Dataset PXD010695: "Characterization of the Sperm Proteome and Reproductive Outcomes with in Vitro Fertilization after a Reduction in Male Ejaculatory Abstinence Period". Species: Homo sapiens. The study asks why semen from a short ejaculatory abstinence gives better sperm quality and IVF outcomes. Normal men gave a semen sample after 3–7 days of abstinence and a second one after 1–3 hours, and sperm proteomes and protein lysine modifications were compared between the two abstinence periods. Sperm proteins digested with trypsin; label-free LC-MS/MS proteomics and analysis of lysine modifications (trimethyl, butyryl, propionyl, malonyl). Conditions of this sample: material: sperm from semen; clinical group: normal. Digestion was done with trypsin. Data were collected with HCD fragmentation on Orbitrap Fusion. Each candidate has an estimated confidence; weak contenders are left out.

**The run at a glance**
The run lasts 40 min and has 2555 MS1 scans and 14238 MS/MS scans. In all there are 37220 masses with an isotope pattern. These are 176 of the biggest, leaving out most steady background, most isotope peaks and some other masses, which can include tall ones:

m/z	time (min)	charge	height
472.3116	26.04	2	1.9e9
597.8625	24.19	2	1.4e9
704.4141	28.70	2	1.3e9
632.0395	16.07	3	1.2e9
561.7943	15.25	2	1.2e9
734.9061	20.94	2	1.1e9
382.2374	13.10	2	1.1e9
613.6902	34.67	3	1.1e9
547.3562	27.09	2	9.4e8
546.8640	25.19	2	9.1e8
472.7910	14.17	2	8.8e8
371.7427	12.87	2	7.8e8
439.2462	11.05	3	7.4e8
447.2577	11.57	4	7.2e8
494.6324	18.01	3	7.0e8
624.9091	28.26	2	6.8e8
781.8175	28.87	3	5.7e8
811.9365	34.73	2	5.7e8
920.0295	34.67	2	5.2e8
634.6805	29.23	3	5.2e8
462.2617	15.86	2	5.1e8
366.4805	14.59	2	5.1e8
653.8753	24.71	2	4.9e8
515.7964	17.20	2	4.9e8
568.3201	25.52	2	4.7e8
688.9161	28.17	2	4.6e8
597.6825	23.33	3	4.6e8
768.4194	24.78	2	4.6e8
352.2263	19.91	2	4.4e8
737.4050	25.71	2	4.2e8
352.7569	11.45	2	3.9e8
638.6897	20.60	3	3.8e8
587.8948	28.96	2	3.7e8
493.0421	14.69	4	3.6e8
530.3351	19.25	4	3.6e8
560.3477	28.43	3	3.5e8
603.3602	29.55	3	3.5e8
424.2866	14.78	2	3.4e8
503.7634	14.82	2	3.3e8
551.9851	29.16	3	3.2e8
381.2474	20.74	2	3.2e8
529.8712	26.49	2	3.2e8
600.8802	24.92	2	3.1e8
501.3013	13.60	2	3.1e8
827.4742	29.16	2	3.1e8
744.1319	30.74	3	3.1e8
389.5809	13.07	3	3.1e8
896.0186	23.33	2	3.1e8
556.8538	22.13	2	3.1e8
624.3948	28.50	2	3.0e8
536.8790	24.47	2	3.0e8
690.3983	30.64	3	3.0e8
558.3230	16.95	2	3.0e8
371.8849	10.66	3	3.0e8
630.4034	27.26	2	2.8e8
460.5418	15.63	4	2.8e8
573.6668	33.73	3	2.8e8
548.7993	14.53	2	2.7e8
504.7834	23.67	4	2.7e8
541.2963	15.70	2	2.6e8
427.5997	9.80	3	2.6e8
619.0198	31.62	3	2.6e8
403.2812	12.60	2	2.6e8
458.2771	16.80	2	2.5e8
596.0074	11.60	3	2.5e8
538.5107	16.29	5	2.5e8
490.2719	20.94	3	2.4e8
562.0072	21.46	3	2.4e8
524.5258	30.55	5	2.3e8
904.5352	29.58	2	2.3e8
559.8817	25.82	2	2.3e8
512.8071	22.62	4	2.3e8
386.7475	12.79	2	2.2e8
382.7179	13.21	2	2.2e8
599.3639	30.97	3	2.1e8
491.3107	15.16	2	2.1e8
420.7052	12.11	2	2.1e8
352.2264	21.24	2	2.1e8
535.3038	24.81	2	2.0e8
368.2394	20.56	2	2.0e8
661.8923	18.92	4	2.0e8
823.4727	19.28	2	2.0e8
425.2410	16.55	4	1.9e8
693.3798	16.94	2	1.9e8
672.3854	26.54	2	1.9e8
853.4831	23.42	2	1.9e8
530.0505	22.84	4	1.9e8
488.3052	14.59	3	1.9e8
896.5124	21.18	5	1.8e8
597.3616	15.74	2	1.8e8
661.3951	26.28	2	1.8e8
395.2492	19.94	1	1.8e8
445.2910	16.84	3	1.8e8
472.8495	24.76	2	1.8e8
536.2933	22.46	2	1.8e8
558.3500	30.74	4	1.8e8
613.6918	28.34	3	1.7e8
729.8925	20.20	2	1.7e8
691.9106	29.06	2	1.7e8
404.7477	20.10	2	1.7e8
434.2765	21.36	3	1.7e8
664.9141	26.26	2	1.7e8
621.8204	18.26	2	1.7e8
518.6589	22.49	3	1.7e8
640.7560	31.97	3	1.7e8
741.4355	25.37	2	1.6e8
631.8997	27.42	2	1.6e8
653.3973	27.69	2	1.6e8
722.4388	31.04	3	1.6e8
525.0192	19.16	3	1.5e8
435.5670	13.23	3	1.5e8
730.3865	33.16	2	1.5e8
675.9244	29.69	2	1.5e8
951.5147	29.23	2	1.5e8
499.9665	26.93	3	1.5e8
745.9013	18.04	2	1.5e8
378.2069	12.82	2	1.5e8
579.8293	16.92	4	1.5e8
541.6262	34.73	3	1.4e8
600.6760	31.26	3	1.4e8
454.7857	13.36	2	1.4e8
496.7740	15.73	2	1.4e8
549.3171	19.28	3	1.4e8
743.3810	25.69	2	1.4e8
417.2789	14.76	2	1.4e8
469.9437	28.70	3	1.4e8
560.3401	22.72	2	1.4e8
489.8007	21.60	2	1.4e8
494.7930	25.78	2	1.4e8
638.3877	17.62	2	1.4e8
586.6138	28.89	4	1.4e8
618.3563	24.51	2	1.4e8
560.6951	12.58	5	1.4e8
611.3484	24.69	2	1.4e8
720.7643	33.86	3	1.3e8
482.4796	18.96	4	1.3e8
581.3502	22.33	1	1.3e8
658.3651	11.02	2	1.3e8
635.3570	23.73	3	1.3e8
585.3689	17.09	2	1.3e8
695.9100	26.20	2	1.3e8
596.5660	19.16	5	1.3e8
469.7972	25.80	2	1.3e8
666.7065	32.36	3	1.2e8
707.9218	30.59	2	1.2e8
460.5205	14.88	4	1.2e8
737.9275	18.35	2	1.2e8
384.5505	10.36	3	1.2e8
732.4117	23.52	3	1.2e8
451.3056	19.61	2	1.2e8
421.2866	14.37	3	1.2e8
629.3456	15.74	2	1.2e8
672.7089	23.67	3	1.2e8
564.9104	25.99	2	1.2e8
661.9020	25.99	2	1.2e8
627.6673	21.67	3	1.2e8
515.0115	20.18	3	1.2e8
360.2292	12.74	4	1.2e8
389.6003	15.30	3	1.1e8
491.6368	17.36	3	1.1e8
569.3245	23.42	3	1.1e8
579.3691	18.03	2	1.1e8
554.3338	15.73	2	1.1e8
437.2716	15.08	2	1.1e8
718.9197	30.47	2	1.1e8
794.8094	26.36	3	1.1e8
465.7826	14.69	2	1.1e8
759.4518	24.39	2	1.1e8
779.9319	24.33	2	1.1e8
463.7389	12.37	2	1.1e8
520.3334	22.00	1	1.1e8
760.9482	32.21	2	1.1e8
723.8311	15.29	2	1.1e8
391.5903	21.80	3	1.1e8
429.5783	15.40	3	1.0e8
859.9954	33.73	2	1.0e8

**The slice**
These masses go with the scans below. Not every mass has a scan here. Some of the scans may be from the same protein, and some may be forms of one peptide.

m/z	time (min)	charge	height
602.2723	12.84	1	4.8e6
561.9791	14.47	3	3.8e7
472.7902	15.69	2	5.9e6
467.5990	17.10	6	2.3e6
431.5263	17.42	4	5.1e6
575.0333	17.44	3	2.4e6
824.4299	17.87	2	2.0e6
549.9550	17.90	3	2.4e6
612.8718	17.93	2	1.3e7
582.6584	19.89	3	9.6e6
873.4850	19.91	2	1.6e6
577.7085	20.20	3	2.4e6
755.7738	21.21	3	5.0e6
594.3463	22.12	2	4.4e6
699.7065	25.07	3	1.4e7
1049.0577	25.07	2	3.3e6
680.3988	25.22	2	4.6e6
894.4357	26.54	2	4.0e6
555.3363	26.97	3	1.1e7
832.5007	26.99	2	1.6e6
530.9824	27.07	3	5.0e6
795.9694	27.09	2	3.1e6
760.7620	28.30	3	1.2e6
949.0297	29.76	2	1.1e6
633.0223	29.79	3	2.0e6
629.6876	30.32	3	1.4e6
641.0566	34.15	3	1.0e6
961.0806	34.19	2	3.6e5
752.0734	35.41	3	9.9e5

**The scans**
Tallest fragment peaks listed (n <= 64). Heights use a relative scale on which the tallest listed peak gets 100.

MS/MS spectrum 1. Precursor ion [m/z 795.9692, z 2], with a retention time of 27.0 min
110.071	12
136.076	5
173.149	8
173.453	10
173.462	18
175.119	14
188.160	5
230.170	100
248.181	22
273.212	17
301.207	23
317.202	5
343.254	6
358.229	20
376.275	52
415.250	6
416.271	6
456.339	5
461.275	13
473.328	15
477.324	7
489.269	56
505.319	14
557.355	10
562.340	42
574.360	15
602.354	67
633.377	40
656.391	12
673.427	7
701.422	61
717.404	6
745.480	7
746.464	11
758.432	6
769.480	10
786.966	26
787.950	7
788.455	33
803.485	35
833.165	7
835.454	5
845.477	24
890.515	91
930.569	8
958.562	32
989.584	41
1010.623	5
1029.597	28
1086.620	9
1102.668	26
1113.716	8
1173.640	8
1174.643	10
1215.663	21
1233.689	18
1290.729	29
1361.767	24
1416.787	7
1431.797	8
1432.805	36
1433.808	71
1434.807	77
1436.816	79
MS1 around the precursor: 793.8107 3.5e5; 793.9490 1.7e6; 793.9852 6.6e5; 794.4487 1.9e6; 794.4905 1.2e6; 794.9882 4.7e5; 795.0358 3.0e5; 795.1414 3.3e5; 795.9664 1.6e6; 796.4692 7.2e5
Match: (tmt)-AGMLVSGLAGEK(tmt)
Est. probability: 99%
Explained peaks:
- 230.17: tag ion
- 890.52: y7
- 602.35: b4
- 701.42: b5
- 489.27: b3
- 376.28: y1
- 562.34: y3
- 989.58: y8
- 633.38: y4
- 803.49: y6
- 788.46: b6
- 958.56: b8
- 1290.73: y11
- 1029.60: b9
- 1102.67: y9
- 786.97: precursor-H2O++
- 845.48: b7
- 301.21: b1
- 1215.66: b11
- 358.23: b2
- 273.21: a1
- 574.36: a4
- 505.32: y2
- 461.28: a3
- 746.46: y5
- 1086.62: b10
- 930.57: a8
- 673.43: a5

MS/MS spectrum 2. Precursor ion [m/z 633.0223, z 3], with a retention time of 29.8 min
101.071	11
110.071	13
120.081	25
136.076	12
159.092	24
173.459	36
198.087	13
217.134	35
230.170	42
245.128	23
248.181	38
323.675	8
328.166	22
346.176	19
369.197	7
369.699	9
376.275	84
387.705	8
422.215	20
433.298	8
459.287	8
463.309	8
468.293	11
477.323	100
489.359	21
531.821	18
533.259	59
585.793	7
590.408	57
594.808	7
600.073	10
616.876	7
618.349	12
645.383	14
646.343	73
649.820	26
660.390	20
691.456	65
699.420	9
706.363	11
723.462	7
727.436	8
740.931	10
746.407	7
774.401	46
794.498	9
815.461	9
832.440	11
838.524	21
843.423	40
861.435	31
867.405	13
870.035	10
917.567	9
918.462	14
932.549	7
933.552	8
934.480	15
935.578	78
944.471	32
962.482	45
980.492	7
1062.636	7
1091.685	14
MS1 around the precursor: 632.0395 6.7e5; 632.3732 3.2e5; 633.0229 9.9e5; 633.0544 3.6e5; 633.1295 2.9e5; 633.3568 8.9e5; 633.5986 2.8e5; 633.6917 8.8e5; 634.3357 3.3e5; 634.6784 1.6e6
Match: (tmt)-DMGLQSTPFTLTK(tmt)
Est. probability: 99%
Explained peaks:
- 477.32: y2
- 376.28: y1
- 935.58: y6
- 646.34: b4
- 691.46: y4
- 533.26: b3
- 590.41: y3
- 774.40: b5
- 962.48: b7
- 230.17: tag ion
- 843.42: b6-H2O
- 217.13: int PF-CO
- 944.47: b7-H2O
- 861.44: b6
- 120.08: imm. F
- 245.13: int PF
- 328.17: int TPF-H2O
- 838.52: y5
- 346.18: int TPF
- 618.35: a4
- 101.07: imm. Q
- 468.29: y6++
- 917.57: y6-H2O
- 459.29: y6-H2O++
- 746.41: a5

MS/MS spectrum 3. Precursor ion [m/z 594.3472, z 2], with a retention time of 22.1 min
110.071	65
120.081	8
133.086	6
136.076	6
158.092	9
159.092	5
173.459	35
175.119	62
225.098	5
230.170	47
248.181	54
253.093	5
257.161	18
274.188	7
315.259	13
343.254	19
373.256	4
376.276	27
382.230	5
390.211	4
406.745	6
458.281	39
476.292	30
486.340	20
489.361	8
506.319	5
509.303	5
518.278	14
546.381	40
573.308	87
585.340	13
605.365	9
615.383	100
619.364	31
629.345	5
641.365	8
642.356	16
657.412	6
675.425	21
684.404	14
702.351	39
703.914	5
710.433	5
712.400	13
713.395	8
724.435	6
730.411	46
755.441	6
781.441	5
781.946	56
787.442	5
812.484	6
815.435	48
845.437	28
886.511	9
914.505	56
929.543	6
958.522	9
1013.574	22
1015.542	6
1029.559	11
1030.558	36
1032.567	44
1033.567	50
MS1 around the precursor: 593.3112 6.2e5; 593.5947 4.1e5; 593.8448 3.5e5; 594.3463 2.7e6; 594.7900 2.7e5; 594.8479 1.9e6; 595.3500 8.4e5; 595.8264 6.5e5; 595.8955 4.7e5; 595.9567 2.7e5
Match: (tmt)-IDN(deam)ELVVR
Est. probability: 99%
Explained peaks:
- 615.38: y5
- 573.31: b3
- 175.12: y1
- 914.51: b6
- 815.44: b5
- 230.17: tag ion
- 730.41: y6
- 702.35: b4
- 458.28: b2
- 845.44: y7
- 1013.57: b7
- 486.34: y4
- 343.25: b1
- 257.16: y2-NH3
- 315.26: a1
- 585.34: precursor-H2O++
- 712.40: y6-H2O
- 158.09: y1-NH3
- 886.51: a6
- 274.19: y2
- 787.44: a5
- 373.26: y3

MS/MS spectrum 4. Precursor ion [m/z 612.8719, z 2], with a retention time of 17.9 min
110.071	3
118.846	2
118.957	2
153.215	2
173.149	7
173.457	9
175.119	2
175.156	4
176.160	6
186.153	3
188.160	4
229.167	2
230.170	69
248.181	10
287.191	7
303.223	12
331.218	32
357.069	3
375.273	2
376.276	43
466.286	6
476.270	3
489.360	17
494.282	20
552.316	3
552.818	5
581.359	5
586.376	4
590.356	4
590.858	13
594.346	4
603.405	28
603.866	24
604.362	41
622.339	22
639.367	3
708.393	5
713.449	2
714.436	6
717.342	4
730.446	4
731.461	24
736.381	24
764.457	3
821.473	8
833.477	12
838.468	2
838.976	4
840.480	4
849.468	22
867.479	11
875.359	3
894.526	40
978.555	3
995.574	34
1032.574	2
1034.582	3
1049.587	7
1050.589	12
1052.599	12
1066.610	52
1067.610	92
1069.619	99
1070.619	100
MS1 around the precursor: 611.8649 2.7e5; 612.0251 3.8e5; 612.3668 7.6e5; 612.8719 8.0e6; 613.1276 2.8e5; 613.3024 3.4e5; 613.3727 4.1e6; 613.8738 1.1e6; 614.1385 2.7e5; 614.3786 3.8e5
Match: (tmt)-YTGANLK(tmt)
Est. probability: 50%
Not ruled out: (tmt)-TYGANLK(tmt) (30%); another sequence or form (20%)
The order of two neighbouring residues is in doubt.
Explained peaks (first sequence):
- 230.17: tag ion
- 376.28: y1
- 604.36: precursor-NH3++
- 603.41: y3
- 736.38: b5
- 731.46: y5
- 603.87: precursor-H2O++
- 622.34: b4
- 849.47: b6
- 494.28: b2
- 489.36: y2
- 821.47: a6
- 466.29: a2
- 714.44: y5-NH3
- 708.39: a5
- 594.35: a4
- 586.38: y3-NH3
- 476.27: b2-H2O

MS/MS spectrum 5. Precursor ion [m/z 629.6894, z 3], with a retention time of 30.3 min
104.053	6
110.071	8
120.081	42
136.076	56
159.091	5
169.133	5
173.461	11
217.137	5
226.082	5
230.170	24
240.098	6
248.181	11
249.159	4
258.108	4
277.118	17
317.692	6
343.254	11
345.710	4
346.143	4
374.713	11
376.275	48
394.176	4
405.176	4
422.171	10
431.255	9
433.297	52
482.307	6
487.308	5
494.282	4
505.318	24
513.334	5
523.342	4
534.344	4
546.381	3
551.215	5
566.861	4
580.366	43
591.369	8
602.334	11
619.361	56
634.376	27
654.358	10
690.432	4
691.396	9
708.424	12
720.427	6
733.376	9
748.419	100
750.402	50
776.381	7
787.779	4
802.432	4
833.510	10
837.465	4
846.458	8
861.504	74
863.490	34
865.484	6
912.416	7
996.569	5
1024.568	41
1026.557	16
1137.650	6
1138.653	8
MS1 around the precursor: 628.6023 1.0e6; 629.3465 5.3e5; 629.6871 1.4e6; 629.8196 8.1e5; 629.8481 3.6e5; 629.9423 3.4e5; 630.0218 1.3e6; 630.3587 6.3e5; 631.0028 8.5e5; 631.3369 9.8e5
Match: (tmt)-IYQNLYLMNEK(tmt)
Est. probability: 99%
Explained peaks:
- 748.42: b4
- 861.50: b5
- 136.08: imm. Y
- 619.36: y3
- 750.40: y4
- 376.28: y1
- 1024.57: b6
- 863.49: y5
- 634.38: b3
- 230.17: tag ion
- 505.32: y2
- 1026.56: y6
- 602.33: y3-NH3
- 343.25: b1
- 833.51: a5
- 733.38: y4-NH3
- 846.46: y5-NH3
- 1138.65: b7 isotope
- 1137.65: b7
- 104.05: imm. M
- 720.43: a4
- 996.57: a6
- 487.31: y2-H2O

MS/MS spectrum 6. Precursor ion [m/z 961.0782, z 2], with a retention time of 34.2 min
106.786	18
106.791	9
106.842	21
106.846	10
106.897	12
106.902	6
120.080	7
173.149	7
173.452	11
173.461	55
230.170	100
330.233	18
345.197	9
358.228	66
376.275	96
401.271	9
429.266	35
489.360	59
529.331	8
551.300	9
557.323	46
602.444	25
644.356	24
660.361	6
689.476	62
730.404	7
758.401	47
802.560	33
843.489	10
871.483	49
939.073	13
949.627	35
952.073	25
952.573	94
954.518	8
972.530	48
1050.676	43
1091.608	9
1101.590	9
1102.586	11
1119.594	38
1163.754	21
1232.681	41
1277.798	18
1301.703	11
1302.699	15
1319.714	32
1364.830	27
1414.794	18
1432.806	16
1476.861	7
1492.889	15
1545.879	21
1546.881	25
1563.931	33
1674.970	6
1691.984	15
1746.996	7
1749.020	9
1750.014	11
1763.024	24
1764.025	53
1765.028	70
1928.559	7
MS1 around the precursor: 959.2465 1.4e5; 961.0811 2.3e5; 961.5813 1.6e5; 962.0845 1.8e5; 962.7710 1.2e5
Match: (tmt)-QAQSNLTFLSILK(tmt)
Est. probability: 99%
Explained peaks:
- 230.17: tag ion
- 376.28: y1
- 952.57: precursor-NH3++
- 358.23: b1
- 689.48: y4
- 489.36: y2
- 871.48: b6
- 972.53: b7
- 758.40: b5
- 557.32: b3
- 1050.68: y7
- 1232.68: b9
- 1119.59: b8
- 949.63: y6
- 429.27: b2
- 802.56: y5
- 1563.93: y12
- 1319.71: b10
- 1364.83: y10
- 602.44: y3
- 1546.88: b12 isotope
- 952.07: precursor-H2O++
- 644.36: b4
- 1545.88: b12
- 1163.75: y8
- 330.23: a1
- 1414.79: b11-H2O
- 1277.80: y9
- 1432.81: b11
- 1492.89: y11
- 1302.70: b10-NH3
- 1301.70: b10-H2O
- 1102.59: b8-H2O isotope
- 843.49: a6
- 401.27: a2
- 1101.59: b8-H2O
- 1091.61: a8
- 954.52: b7-H2O
- 529.33: a3
- 120.08: imm. F
- 730.40: a5

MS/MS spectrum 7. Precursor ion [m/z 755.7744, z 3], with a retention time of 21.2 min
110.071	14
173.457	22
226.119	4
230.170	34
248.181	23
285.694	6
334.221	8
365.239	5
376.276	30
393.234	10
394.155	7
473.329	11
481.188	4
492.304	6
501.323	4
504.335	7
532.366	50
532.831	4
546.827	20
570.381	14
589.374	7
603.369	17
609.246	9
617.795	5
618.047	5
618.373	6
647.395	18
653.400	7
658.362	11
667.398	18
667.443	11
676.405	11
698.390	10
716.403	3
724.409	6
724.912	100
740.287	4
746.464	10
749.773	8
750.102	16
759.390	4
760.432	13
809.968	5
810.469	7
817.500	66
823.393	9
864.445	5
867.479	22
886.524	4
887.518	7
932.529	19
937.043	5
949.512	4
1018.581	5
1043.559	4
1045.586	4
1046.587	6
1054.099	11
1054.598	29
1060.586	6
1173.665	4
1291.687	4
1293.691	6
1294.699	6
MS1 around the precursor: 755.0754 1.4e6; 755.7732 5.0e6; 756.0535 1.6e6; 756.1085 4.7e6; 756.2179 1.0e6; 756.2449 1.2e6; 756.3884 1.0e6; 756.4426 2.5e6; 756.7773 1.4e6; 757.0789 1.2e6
Match: no reliable match

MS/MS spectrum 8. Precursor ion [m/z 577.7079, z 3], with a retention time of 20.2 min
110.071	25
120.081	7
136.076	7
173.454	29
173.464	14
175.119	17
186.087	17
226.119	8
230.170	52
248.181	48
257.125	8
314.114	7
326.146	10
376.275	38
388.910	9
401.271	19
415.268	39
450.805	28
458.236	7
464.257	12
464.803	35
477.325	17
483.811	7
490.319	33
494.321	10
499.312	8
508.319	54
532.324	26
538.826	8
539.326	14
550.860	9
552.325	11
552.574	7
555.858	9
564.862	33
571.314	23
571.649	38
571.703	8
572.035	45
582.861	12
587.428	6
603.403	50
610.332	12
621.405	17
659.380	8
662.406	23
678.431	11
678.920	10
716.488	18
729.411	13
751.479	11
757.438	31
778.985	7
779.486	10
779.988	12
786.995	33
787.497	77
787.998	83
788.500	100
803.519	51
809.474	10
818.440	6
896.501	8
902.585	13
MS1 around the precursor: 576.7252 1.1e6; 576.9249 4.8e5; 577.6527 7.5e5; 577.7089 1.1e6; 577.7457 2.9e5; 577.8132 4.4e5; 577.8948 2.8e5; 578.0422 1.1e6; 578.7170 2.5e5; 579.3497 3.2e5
Match: (tmt)-K(tmt)NQVSILNK(tmt)
Est. probability: 99%
Explained peaks:
- 508.32: b5++
- 230.17: tag ion
- 803.52: y5
- 603.40: y3
- 572.04: precursor-NH3+++
- 415.27: b3++
- 376.28: y1
- 464.80: b4++
- 564.86: b6++
- 490.32: y2
- 716.49: y4
- 621.41: b7++
- 902.59: y6
- 678.43: b8++
- 555.86: b6-H2O++
- 499.31: b5-H2O++
- 571.70: precursor-H2O+++
- 587.43: b1

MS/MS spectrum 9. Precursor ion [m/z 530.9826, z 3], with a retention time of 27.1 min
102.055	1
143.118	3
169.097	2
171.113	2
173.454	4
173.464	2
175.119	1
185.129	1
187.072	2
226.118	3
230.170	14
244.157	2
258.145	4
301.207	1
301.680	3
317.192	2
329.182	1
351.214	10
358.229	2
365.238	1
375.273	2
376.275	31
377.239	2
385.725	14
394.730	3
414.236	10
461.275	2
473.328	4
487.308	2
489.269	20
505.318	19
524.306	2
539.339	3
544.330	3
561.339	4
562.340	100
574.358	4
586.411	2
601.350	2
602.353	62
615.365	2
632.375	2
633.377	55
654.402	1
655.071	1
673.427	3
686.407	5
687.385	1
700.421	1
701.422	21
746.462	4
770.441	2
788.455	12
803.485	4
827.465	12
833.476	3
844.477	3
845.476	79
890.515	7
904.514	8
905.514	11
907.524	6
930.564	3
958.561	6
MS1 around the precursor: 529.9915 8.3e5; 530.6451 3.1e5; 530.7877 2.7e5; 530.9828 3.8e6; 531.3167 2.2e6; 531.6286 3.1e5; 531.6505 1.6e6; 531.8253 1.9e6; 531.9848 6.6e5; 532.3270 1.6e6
The same neutral mass as scan 1, in a different charge state and at about the same time. The peaks in common include scan 1's b8, y1, y2, y3, y4, y5, y6 and y7.
Match: (tmt)-AGMLVSGLAGEK(tmt)
Est. probability: 99%
Explained peaks:
- 562.34: y3
- 845.48: b7
- 602.35: b4
- 633.38: y4
- 376.28: y1
- 701.42: b5
- 489.27: b3
- 505.32: y2
- 230.17: tag ion
- 788.46: b6
- 827.47: b7-H2O
- 890.52: y7
- 958.56: b8
- 574.36: a4
- 803.49: y6
- 258.15: int SGL
- 746.46: y5
- 544.33: y3-H2O
- 143.12: int GL-CO
- 930.56: a8
- 673.43: a5
- 487.31: y2-H2O
- 358.23: b2
- 244.16: y2-H2O++
- 187.07: int GE
- 171.11: int GL
- 770.44: b6-H2O
- 615.37: y4-H2O
- 317.19: y4++
- 461.28: a3
- 301.21: b1
- 185.13: int LA
- 329.18: int SGLA
- 102.06: imm. E

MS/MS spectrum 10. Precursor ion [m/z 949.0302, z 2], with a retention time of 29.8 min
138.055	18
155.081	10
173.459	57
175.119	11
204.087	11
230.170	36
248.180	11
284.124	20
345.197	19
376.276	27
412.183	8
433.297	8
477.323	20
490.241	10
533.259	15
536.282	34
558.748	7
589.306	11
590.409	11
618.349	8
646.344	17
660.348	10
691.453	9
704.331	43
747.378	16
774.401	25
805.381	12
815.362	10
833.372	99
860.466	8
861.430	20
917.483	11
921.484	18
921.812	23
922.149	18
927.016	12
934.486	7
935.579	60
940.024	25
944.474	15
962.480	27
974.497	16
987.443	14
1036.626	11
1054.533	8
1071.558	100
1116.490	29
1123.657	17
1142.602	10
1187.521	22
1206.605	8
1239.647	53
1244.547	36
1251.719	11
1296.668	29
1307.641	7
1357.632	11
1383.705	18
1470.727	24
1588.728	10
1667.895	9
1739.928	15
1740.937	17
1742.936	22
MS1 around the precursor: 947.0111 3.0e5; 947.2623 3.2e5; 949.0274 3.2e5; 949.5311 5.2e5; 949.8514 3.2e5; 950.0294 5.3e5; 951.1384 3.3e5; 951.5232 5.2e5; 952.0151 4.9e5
The same neutral mass as scan 2, at another charge and at about the same time. Shared peaks include that scan's b5, b6, b7, y1, y2, y3, y4 and y6.
Match: (tmt)-DMGLQSTPFTLTK(tmt)
Est. probability: 99%
Explained peaks:
- 935.58: y6
- 230.17: tag ion
- 962.48: b7
- 376.28: y1
- 940.02: precursor-H2O++
- 774.40: b5
- 477.32: y2
- 861.43: b6
- 345.20: b1
- 646.34: b4
- 1123.66: y8
- 533.26: b3
- 944.47: b7-H2O
- 590.41: y3
- 1251.72: y9
- 1036.63: y7
- 691.45: y4
- 618.35: a4
- 1206.61: b9
- 934.49: a7
- 1307.64: b10

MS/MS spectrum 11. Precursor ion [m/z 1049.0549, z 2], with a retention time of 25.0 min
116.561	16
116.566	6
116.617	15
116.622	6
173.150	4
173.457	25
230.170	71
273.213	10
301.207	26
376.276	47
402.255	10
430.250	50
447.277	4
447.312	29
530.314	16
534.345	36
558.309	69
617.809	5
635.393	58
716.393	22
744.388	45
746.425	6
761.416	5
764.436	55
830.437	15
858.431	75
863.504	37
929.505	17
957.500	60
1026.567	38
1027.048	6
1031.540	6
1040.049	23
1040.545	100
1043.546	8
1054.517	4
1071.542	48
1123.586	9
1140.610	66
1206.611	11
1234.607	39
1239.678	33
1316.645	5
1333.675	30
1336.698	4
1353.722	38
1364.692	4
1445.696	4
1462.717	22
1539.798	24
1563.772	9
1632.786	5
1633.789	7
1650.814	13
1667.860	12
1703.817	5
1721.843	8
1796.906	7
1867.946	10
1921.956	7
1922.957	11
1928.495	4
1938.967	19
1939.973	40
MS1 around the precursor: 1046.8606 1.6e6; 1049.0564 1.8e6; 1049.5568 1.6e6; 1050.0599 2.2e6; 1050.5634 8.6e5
Match: (tmt)-AEQWNVNYVETSAK(tmt)
Est. probability: 99%
Explained peaks:
- 1040.55: precursor-NH3++
- 858.43: b5
- 230.17: tag ion
- 558.31: b3
- 1140.61: y8
- 957.50: b6
- 635.39: y4
- 764.44: y5
- 430.25: b2
- 1071.54: b7
- 376.28: y1
- 744.39: b4
- 1234.61: b8
- 1026.57: y7
- 1353.72: y10
- 863.50: y6
- 534.35: y3
- 1239.68: y9
- 1333.68: b9
- 447.31: y2
- 301.21: b1
- 1539.80: y11
- 1040.05: precursor-H2O++
- 716.39: a4
- 1462.72: b10
- 929.51: a6
- 530.31: a3
- 830.44: a5
- 1667.86: y12
- 1206.61: a8
- 273.21: a1
- 402.26: a2
- 1563.77: b11
- 1123.59: y8-NH3
- 1043.55: a7
- 1721.84: b13
- 1796.91: y13
- 1633.79: b12-H2O isotope
- 746.43: y5-H2O
- 1316.65: b9-NH3
- 1703.82: b13-H2O
- 1632.79: b12-H2O
- 1336.70: y10-NH3
- 1054.52: b7-NH3
- 1445.70: b10-NH3

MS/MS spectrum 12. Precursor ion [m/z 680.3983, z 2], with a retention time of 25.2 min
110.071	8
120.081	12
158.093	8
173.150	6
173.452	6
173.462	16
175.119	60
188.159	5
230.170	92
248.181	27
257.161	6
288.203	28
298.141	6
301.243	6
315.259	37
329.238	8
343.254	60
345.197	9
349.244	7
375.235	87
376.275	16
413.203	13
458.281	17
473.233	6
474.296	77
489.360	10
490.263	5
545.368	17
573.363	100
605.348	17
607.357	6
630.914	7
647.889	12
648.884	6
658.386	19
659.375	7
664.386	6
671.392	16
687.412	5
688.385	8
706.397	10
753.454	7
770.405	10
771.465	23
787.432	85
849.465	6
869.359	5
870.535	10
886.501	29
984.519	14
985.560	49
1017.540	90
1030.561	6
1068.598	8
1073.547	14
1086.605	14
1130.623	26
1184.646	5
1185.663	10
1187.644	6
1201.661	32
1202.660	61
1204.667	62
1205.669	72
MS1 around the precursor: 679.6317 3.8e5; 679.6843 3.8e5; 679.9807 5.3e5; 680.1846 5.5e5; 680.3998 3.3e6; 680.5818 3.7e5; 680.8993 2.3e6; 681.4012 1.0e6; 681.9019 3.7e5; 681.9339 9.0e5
Match: (tmt)-IMVPTVDTVR
Est. probability: 99%
Explained peaks:
- 573.36: b3
- 230.17: tag ion
- 1017.54: y9
- 375.24: y3
- 787.43: y7
- 474.30: b2
- 175.12: y1
- 343.25: b1
- 985.56: b7
- 315.26: a1
- 886.50: y8
- 771.47: b5
- 545.37: a3
- 671.39: precursor-H2O++
- 1086.61: b8
- 413.20: int PTVD
- 870.54: b6
- 770.41: y7-NH3
- 158.09: y1-NH3
- 1068.60: b8-H2O
- 753.45: b5-H2O
- 257.16: y2-NH3
- 473.23: y4-NH3
- 490.26: y4

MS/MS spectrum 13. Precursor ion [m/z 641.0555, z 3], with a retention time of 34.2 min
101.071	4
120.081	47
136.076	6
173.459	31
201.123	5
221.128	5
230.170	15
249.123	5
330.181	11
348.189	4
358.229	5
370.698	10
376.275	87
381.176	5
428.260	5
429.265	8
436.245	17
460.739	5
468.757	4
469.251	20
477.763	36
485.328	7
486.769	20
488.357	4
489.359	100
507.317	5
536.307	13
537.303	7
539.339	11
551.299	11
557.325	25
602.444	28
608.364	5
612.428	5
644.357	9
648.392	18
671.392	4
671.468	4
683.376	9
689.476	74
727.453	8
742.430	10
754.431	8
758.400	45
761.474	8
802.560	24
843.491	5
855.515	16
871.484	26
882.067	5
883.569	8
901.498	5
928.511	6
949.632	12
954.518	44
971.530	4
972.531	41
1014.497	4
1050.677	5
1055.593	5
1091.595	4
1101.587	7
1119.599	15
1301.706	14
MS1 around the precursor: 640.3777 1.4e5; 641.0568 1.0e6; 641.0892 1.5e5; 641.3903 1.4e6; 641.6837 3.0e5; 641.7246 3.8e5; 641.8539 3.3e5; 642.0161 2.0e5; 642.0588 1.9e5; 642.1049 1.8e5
Same neutral mass as scan 6, in a different charge state and at about the same time. Shared peaks include that scan's b8, y1, y2, y3, y4, y5, y6 and y7.
Match: (tmt)-QAQSNLTFLSILK(tmt)
Est. probability: 99%
Explained peaks:
- 489.36: y2
- 376.28: y1
- 689.48: y4
- 120.08: imm. F
- 758.40: b5
- 954.52: b7-H2O
- 972.53: b7
- 602.44: y3
- 871.48: b6
- 557.33: b3
- 802.56: y5
- 230.17: tag ion
- 1119.60: b8
- 1301.71: b10-H2O
- 949.63: y6
- 330.18: int FLS-H2O
- 644.36: b4
- 429.27: b2
- 1101.59: b8-H2O
- 1050.68: y7
- 221.13: int TF-CO
- 249.12: int TF
- 843.49: a6
- 201.12: int LS
- 358.23: b1
- 671.47: y4-H2O
- 348.19: int FLS
- 101.07: imm. Q
Apparently also in the isolation window: (tmt)-AELAGALAEMETMK(tmt), charge 3, m/z 641.68; its peaks: y2 507.32, y3 608.36, b5 671.39, b6 742.43, b7 855.52, b9 1055.59

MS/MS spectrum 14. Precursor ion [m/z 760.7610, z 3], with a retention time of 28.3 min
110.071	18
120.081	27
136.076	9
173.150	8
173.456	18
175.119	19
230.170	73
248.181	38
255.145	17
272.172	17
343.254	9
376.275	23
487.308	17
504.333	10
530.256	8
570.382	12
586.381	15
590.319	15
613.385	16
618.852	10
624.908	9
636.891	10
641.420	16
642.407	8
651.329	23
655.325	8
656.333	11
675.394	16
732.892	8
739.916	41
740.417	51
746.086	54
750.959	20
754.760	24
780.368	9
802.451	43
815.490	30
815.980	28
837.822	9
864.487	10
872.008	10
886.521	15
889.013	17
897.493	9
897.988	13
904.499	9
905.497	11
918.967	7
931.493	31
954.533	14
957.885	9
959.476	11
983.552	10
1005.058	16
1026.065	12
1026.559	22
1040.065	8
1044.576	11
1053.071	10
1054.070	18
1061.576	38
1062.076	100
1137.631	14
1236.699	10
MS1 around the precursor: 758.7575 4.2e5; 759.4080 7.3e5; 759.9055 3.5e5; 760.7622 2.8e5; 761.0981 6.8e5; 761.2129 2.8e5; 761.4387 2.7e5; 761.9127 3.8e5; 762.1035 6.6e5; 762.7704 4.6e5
Match: K(tmt)EVTDEIVK(tmt)EFMTPR
Est. probability: 95%
Explained peaks:
- 230.17: tag ion
- 740.42: y10++ isotope
- 802.45: b5
- 739.92: y10++
- 931.49: b6
- 120.08: imm. F
- 754.76: precursor-H2O+++
- 651.33: y5
- 1026.56: b7-H2O
- 750.96: b9++
- 175.12: y1
- 487.31: b2
- 272.17: y2
- 889.01: b11++
- 255.15: y2-NH3
- 675.39: y9++
- 1005.06: b13++
- 586.38: b3
- 1137.63: y7
- 954.53: b12++
- 897.99: y13++ isotope
- 1044.58: b7
- 618.85: y8++
- 1236.70: y8
- 780.37: y6
- 897.49: y13++

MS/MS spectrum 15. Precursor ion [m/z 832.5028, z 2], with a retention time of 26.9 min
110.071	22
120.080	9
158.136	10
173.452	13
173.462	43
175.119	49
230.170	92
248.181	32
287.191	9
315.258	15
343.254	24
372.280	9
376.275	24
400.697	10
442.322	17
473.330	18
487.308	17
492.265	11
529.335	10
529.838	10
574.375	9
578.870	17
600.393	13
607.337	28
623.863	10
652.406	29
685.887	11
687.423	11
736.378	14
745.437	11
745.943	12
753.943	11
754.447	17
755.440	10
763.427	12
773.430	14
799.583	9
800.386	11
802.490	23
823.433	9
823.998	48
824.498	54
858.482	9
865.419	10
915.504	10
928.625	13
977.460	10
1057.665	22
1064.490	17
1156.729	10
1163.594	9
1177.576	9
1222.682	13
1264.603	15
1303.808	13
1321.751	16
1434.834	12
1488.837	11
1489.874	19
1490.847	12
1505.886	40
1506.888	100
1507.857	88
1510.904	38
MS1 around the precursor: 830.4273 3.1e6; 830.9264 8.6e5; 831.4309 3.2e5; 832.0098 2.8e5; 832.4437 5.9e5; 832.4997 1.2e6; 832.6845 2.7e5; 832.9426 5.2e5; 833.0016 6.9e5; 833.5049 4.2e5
Match: (tmt)-LVK(tmt)EEVFWR
Est. probability: 99%
Explained peaks:
- 230.17: tag ion
- 824.50: precursor-NH3++ isotope
- 175.12: y1
- 824.00: precursor-NH3++
- 652.41: b7++
- 607.34: y4
- 343.25: b1
- 1057.67: b5
- 1489.87: b8
- 578.87: b6++
- 442.32: b2
- 1321.75: y8
- 315.26: a1
- 736.38: y5
- 1222.68: y7
- 1303.81: b7
- 928.63: b4
- 745.94: b8++ isotope
- 745.44: b8++
- 1156.73: b6
- 529.84: b5++ isotope
- 529.34: b5++
- 865.42: y6
- 120.08: imm. F
- 799.58: b3
Apparently also in the isolation window: (tmt)-GLSISGNGPC(cam)LGFR, charge 2, m/z 832.45; its peaks: b3 487.31, b4 600.39, b5 687.42, b7 858.48, b8 915.50, y9 977.46, y10 1064.49, y11 1177.58, y12 1264.60

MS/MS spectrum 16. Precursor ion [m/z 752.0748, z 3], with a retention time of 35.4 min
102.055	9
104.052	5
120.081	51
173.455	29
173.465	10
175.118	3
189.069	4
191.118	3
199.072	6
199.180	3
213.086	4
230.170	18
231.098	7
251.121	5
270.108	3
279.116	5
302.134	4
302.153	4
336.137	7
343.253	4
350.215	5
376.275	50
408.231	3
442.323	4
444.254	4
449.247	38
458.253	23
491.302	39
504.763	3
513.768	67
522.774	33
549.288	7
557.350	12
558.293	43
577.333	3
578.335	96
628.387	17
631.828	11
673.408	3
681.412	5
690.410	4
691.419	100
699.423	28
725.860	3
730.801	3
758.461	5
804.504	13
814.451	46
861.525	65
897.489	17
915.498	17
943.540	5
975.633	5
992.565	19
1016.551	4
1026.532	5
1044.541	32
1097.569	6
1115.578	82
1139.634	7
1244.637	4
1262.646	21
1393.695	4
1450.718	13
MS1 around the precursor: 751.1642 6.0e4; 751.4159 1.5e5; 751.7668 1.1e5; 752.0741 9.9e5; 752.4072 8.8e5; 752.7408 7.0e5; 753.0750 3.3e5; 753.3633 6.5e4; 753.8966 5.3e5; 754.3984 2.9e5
Match: (tmt)-LVDAADTEAFMGIISDK(tmt)
Est. probability: 99%
Explained peaks:
- 691.42: y4
- 578.34: y3
- 1115.58: b9
- 861.53: y6
- 120.08: imm. F
- 376.28: y1
- 814.45: b6
- 491.30: y2
- 1044.54: b8
- 699.42: b5
- 1262.65: b10
- 992.57: y7
- 230.17: tag ion
- 628.39: b4
- 915.50: b7
- 897.49: b7-H2O
- 804.50: y5
- 1450.72: b12
- 557.35: b3
- 102.06: imm. E
- 1139.63: y8
- 336.14: int FMG
- 231.10: int TE
- 1097.57: b9-H2O
- 279.12: int FM
- 681.41: b5-H2O
- 1026.53: b8-H2O
- 251.12: int FM-CO
- 104.05: imm. M
- 1393.70: b11
- 302.13: int TEA
- 189.07: int MG
- 1016.55: a8
- 442.32: b2
- 213.09: int TE-H2O
- 1244.64: b10-H2O
- 343.25: b1
- 302.15: int MGI
- 673.41: y4-H2O

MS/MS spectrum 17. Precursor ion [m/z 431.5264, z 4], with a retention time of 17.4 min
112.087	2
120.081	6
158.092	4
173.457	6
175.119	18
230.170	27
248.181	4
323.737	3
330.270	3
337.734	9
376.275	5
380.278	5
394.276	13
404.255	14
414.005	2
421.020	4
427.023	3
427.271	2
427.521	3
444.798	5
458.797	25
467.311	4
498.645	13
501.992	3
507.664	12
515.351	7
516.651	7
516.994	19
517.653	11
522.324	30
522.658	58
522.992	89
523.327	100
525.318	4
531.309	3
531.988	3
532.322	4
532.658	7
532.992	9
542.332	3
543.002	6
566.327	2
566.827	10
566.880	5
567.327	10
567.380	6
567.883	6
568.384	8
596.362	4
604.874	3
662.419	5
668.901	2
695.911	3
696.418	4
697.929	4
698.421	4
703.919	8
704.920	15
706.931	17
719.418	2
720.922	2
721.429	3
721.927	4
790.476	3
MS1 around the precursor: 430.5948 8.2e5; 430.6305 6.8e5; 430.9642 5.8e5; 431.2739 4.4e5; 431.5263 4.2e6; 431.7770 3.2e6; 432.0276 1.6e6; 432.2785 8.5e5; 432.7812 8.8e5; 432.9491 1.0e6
Match: (tmt)-SK(tmt)IEQFK(tmt)R
Est. probability: 95%
Explained peaks:
- 230.17: tag ion
- 458.80: b4++
- 516.99: b7+++
- 175.12: y1
- 404.26: y4++
- 394.28: b3++
- 337.73: b2++
- 515.35: y2-NH3
- 120.08: imm. F
- 662.42: y3-NH3
- 158.09: y1-NH3
- 596.36: b6++
- 525.32: y6++
- 427.52: precursor-NH3++++ isotope
- 427.02: precursor-H2O++++
- 790.48: y4-NH3
- 112.09: imm. R-NH3
- 427.27: precursor-NH3++++

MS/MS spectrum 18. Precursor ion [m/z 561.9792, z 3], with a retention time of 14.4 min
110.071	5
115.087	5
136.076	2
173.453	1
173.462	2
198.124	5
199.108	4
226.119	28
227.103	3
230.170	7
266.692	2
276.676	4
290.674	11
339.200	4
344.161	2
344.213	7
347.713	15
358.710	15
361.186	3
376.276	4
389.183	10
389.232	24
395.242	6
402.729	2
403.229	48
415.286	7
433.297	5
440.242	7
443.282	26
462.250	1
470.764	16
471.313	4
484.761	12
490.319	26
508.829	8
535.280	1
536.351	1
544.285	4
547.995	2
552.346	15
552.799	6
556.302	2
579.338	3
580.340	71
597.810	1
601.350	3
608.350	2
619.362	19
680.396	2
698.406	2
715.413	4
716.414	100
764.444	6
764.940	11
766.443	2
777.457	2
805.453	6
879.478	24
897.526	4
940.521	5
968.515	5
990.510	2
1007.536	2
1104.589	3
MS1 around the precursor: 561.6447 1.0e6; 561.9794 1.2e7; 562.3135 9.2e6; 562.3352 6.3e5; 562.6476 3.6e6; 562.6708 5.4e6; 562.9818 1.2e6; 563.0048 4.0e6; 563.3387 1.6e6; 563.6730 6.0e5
Match: (tmt)-NVHPQYPEGGK(tmt)
Est. probability: 99%
Explained peaks:
- 716.41: y5
- 580.34: b3
- 403.23: b5++
- 226.12: int PQ
- 490.32: y3
- 443.28: b2
- 879.48: y6
- 619.36: y4
- 358.71: y5++
- 552.35: a3
- 484.76: b6++
- 290.67: b3++
- 389.18: int PQY
- 344.21: b1
- 415.29: a2
- 440.24: y6++
- 230.17: tag ion
- 805.45: b5
- 552.80: y8++
- 198.12: int PQ-CO
- 968.52: b6
- 940.52: a6
- 433.30: y2
- 110.07: imm. H
- 339.20: b4++
- 199.11: int PE-CO
- 544.29: y8-NH3++
- 376.28: y1
- 601.35: y4-H2O
- 227.10: int PE
- 1104.59: y8
- 990.51: y7-NH3
- 556.30: precursor-NH3+++
- 777.46: a5
- 698.41: y5-H2O
- 136.08: imm. Y
- 1007.54: y7
- 597.81: b8++

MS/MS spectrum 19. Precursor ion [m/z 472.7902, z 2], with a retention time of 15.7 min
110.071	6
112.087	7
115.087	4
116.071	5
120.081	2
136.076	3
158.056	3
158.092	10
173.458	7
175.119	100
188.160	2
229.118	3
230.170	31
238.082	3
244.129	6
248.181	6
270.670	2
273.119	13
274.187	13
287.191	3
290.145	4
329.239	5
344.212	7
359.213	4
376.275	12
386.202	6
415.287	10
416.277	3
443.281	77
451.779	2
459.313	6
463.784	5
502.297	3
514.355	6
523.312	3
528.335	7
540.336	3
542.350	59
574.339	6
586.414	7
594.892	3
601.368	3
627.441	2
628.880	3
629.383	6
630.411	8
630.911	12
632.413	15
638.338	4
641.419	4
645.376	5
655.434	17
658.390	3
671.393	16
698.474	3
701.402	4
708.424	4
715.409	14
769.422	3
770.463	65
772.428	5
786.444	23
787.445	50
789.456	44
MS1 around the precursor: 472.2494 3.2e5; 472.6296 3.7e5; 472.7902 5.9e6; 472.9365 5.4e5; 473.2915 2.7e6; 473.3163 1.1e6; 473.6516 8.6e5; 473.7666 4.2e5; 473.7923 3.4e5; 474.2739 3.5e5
Match: (tmt)-GGVVLDR
Est. probability: 99%
Explained peaks:
- 175.12: y1
- 443.28: b3
- 770.46: b6
- 542.35: b4
- 230.17: tag ion
- 655.43: b5
- 273.12: y2-NH3
- 158.09: y1-NH3
- 415.29: a3
- 344.21: b2
- 112.09: imm. R-NH3
- 386.20: y3-NH3
- 514.36: a4
- 463.78: precursor-H2O++
- 290.15: y2
- 287.19: b1
- 658.39: y6
- 502.30: y4
- 229.12: int LD
- 601.37: y5
- 627.44: a5

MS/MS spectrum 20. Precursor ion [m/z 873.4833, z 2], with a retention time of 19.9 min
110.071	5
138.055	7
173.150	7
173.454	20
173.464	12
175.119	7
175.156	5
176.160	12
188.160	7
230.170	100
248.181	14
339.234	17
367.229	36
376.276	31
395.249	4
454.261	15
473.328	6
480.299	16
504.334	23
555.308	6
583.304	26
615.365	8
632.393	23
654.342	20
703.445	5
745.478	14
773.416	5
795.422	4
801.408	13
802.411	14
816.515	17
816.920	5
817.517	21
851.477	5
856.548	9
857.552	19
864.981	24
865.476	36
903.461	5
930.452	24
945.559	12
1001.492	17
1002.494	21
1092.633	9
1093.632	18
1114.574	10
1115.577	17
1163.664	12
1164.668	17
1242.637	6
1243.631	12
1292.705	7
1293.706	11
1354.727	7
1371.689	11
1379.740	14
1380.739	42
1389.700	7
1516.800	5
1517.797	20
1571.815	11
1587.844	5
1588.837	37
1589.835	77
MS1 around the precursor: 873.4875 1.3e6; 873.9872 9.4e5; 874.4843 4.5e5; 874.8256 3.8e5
Match: (tmt)-HSEAFEALQQK(tmt)
Est. probability: 99%
Explained peaks:
- 230.17: tag ion
- 367.23: b1
- 376.28: y1
- 583.30: b3
- 930.45: b6
- 632.39: y3
- 504.33: y2
- 1002.49: b7 isotope
- 654.34: b4
- 1001.49: b7
- 816.52: y5
- 339.23: a1
- 454.26: b2
- 745.48: y4
- 1379.74: y10
- 801.41: b5
- 1163.66: y8
- 945.56: y6
- 1114.57: b8
- 1092.63: y7
- 615.37: y3-NH3
- 1292.71: y9
- 555.31: a3
- 1242.64: b9
- 773.42: a5
- 110.07: imm. H

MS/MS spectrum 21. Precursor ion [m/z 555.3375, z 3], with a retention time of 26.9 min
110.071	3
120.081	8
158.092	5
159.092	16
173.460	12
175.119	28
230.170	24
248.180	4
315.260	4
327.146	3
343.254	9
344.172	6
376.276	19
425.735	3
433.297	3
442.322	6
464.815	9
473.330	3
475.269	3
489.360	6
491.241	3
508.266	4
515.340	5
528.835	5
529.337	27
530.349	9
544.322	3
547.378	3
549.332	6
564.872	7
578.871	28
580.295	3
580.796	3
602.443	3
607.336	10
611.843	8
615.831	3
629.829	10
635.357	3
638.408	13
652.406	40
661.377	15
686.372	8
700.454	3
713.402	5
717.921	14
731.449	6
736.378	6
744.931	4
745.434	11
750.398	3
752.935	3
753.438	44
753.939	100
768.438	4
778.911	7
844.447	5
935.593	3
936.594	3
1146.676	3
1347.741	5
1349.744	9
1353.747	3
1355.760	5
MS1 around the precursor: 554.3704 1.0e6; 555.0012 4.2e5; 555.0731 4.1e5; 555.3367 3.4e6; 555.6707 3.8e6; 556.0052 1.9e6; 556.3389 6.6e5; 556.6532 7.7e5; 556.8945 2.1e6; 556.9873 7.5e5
The same neutral mass as scan 15, in a different charge state and at about the same time. Shared peaks include that scan's b1, b2, b5++, b6++, b7++, y1, y4 and y5.
Match: (tmt)-LVK(tmt)EEVFWR
Est. probability: 99%
Explained peaks:
- 652.41: b7++
- 175.12: y1
- 578.87: b6++
- 529.34: b5++
- 230.17: tag ion
- 159.09: imm. W
- 661.38: y8++
- 607.34: y4
- 464.82: b4++
- 343.25: b1
- 120.08: imm. F
- 611.84: y7++
- 736.38: y5
- 344.17: y2-NH3
- 442.32: b2
- 549.33: precursor-H2O+++
- 158.09: y1-NH3
- 315.26: a1
- 508.27: y3
- 491.24: y3-NH3

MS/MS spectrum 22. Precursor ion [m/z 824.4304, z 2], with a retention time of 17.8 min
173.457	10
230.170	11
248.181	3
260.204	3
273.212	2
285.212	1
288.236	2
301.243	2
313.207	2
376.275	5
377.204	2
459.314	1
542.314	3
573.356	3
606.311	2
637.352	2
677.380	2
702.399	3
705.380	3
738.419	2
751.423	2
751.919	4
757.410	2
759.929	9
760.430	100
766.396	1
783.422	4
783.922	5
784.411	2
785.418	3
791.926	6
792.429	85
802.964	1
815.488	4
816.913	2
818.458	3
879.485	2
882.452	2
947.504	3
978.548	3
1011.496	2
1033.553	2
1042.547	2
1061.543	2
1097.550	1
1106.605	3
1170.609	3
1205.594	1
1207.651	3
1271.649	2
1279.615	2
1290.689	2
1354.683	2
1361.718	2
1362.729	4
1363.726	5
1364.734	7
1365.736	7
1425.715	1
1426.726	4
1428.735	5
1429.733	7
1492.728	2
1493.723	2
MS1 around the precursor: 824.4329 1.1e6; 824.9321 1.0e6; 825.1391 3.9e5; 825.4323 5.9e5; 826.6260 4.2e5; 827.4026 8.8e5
Match: (tmt)-M(ox)TQYLENM(ox)K(tmt)
Est. probability: 90%
Explained peaks:
- 792.43: precursor-CH4SO++
- 230.17: tag ion
- 376.28: y1
- 705.38: b4-CH4SO
- 947.50: b6-CH4SO
- 702.40: y4-CH4SO
- 1106.61: y7-CH4SO
- 1170.61: y7
- 1207.65: y8-CH4SO
- 573.36: y3-CH4SO
- 978.55: y6-CH4SO
- 818.46: b5-CH4SO
- 542.31: b3-CH4SO
- 1042.55: y6
- 1061.54: b7-CH4SO
- 637.35: y3
- 377.20: b1
- 1271.65: y8
- 879.49: y5
- 606.31: b3
- 1011.50: b6
- 882.45: b5
- 459.31: y2-CH4SO
- 766.40: y4

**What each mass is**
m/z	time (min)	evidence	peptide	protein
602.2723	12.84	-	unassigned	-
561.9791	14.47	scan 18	(tmt)-NVHPQYPEGGK(tmt)	CYB5R2
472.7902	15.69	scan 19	(tmt)-GGVVLDR	DNAH2
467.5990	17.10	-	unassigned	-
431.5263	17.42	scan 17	(tmt)-SK(tmt)IEQFK(tmt)R	DNAH2
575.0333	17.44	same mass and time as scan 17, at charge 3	(tmt)-SK(tmt)IEQFK(tmt)R	DNAH2
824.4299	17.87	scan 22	(tmt)-M(ox)TQYLENM(ox)K(tmt)	CYB5R2
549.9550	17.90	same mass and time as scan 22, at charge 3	(tmt)-M(ox)TQYLENM(ox)K(tmt)	CYB5R2
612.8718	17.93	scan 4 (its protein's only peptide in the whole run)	(tmt)-YTGANLK(tmt) (uncertain)	PTPN13, if the peptide is right (rests on one peptide)
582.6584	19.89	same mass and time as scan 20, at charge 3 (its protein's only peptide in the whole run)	(tmt)-HSEAFEALQQK(tmt)	CKAP4 (rests on one peptide)
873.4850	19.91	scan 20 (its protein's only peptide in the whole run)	(tmt)-HSEAFEALQQK(tmt)	CKAP4 (rests on one peptide)
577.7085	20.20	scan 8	(tmt)-K(tmt)NQVSILNK(tmt)	DNAH2
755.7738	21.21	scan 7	unassigned	-
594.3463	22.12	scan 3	(tmt)-IDN(deam)ELVVR	CYB5R2
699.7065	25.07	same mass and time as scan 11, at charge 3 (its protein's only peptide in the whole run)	(tmt)-AEQWNVNYVETSAK(tmt)	RALA (rests on one peptide)
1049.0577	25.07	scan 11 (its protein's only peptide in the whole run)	(tmt)-AEQWNVNYVETSAK(tmt)	RALA (rests on one peptide)
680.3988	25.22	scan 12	(tmt)-IMVPTVDTVR	DNAH2
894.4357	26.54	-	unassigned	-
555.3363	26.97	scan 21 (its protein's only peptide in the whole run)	(tmt)-LVK(tmt)EEVFWR	SYAP1 (rests on one peptide)
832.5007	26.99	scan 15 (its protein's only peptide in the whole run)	(tmt)-LVK(tmt)EEVFWR	SYAP1 (rests on one peptide)
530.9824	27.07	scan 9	(tmt)-AGMLVSGLAGEK(tmt)	DNAH2
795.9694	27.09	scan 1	(tmt)-AGMLVSGLAGEK(tmt)	DNAH2
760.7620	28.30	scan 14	K(tmt)EVTDEIVK(tmt)EFMTPR	WARS1
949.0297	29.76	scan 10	(tmt)-DMGLQSTPFTLTK(tmt)	DNAH2
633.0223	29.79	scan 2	(tmt)-DMGLQSTPFTLTK(tmt)	DNAH2
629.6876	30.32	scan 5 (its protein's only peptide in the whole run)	(tmt)-IYQNLYLMNEK(tmt)	C2CD6 (rests on one peptide)
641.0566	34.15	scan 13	(tmt)-QAQSNLTFLSILK(tmt)	DNAH2
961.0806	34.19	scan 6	(tmt)-QAQSNLTFLSILK(tmt)	DNAH2
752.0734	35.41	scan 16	(tmt)-LVDAADTEAFMGIISDK(tmt)	DNAH2

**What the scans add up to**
- Scans 1, 2, 6, 8, 9, 10, 12, 13, 16, 17 and 19: 8 peptides of Dynein axonemal heavy chain 2 (DNAH2, Q9P225). These scans cover residues 331-343, 1291-1298, 1684-1692, 2054-2066, 2388-2397, 2656-2672, 3279-3290 and 3712-3718 of its 4427 residues.
- Scans 3, 18 and 22: 3 peptides of NADH-cytochrome b5 reductase 2 (CYB5R2, Q6BCY4). These scans cover residues 60-67 and 91-110 of its 276 residues.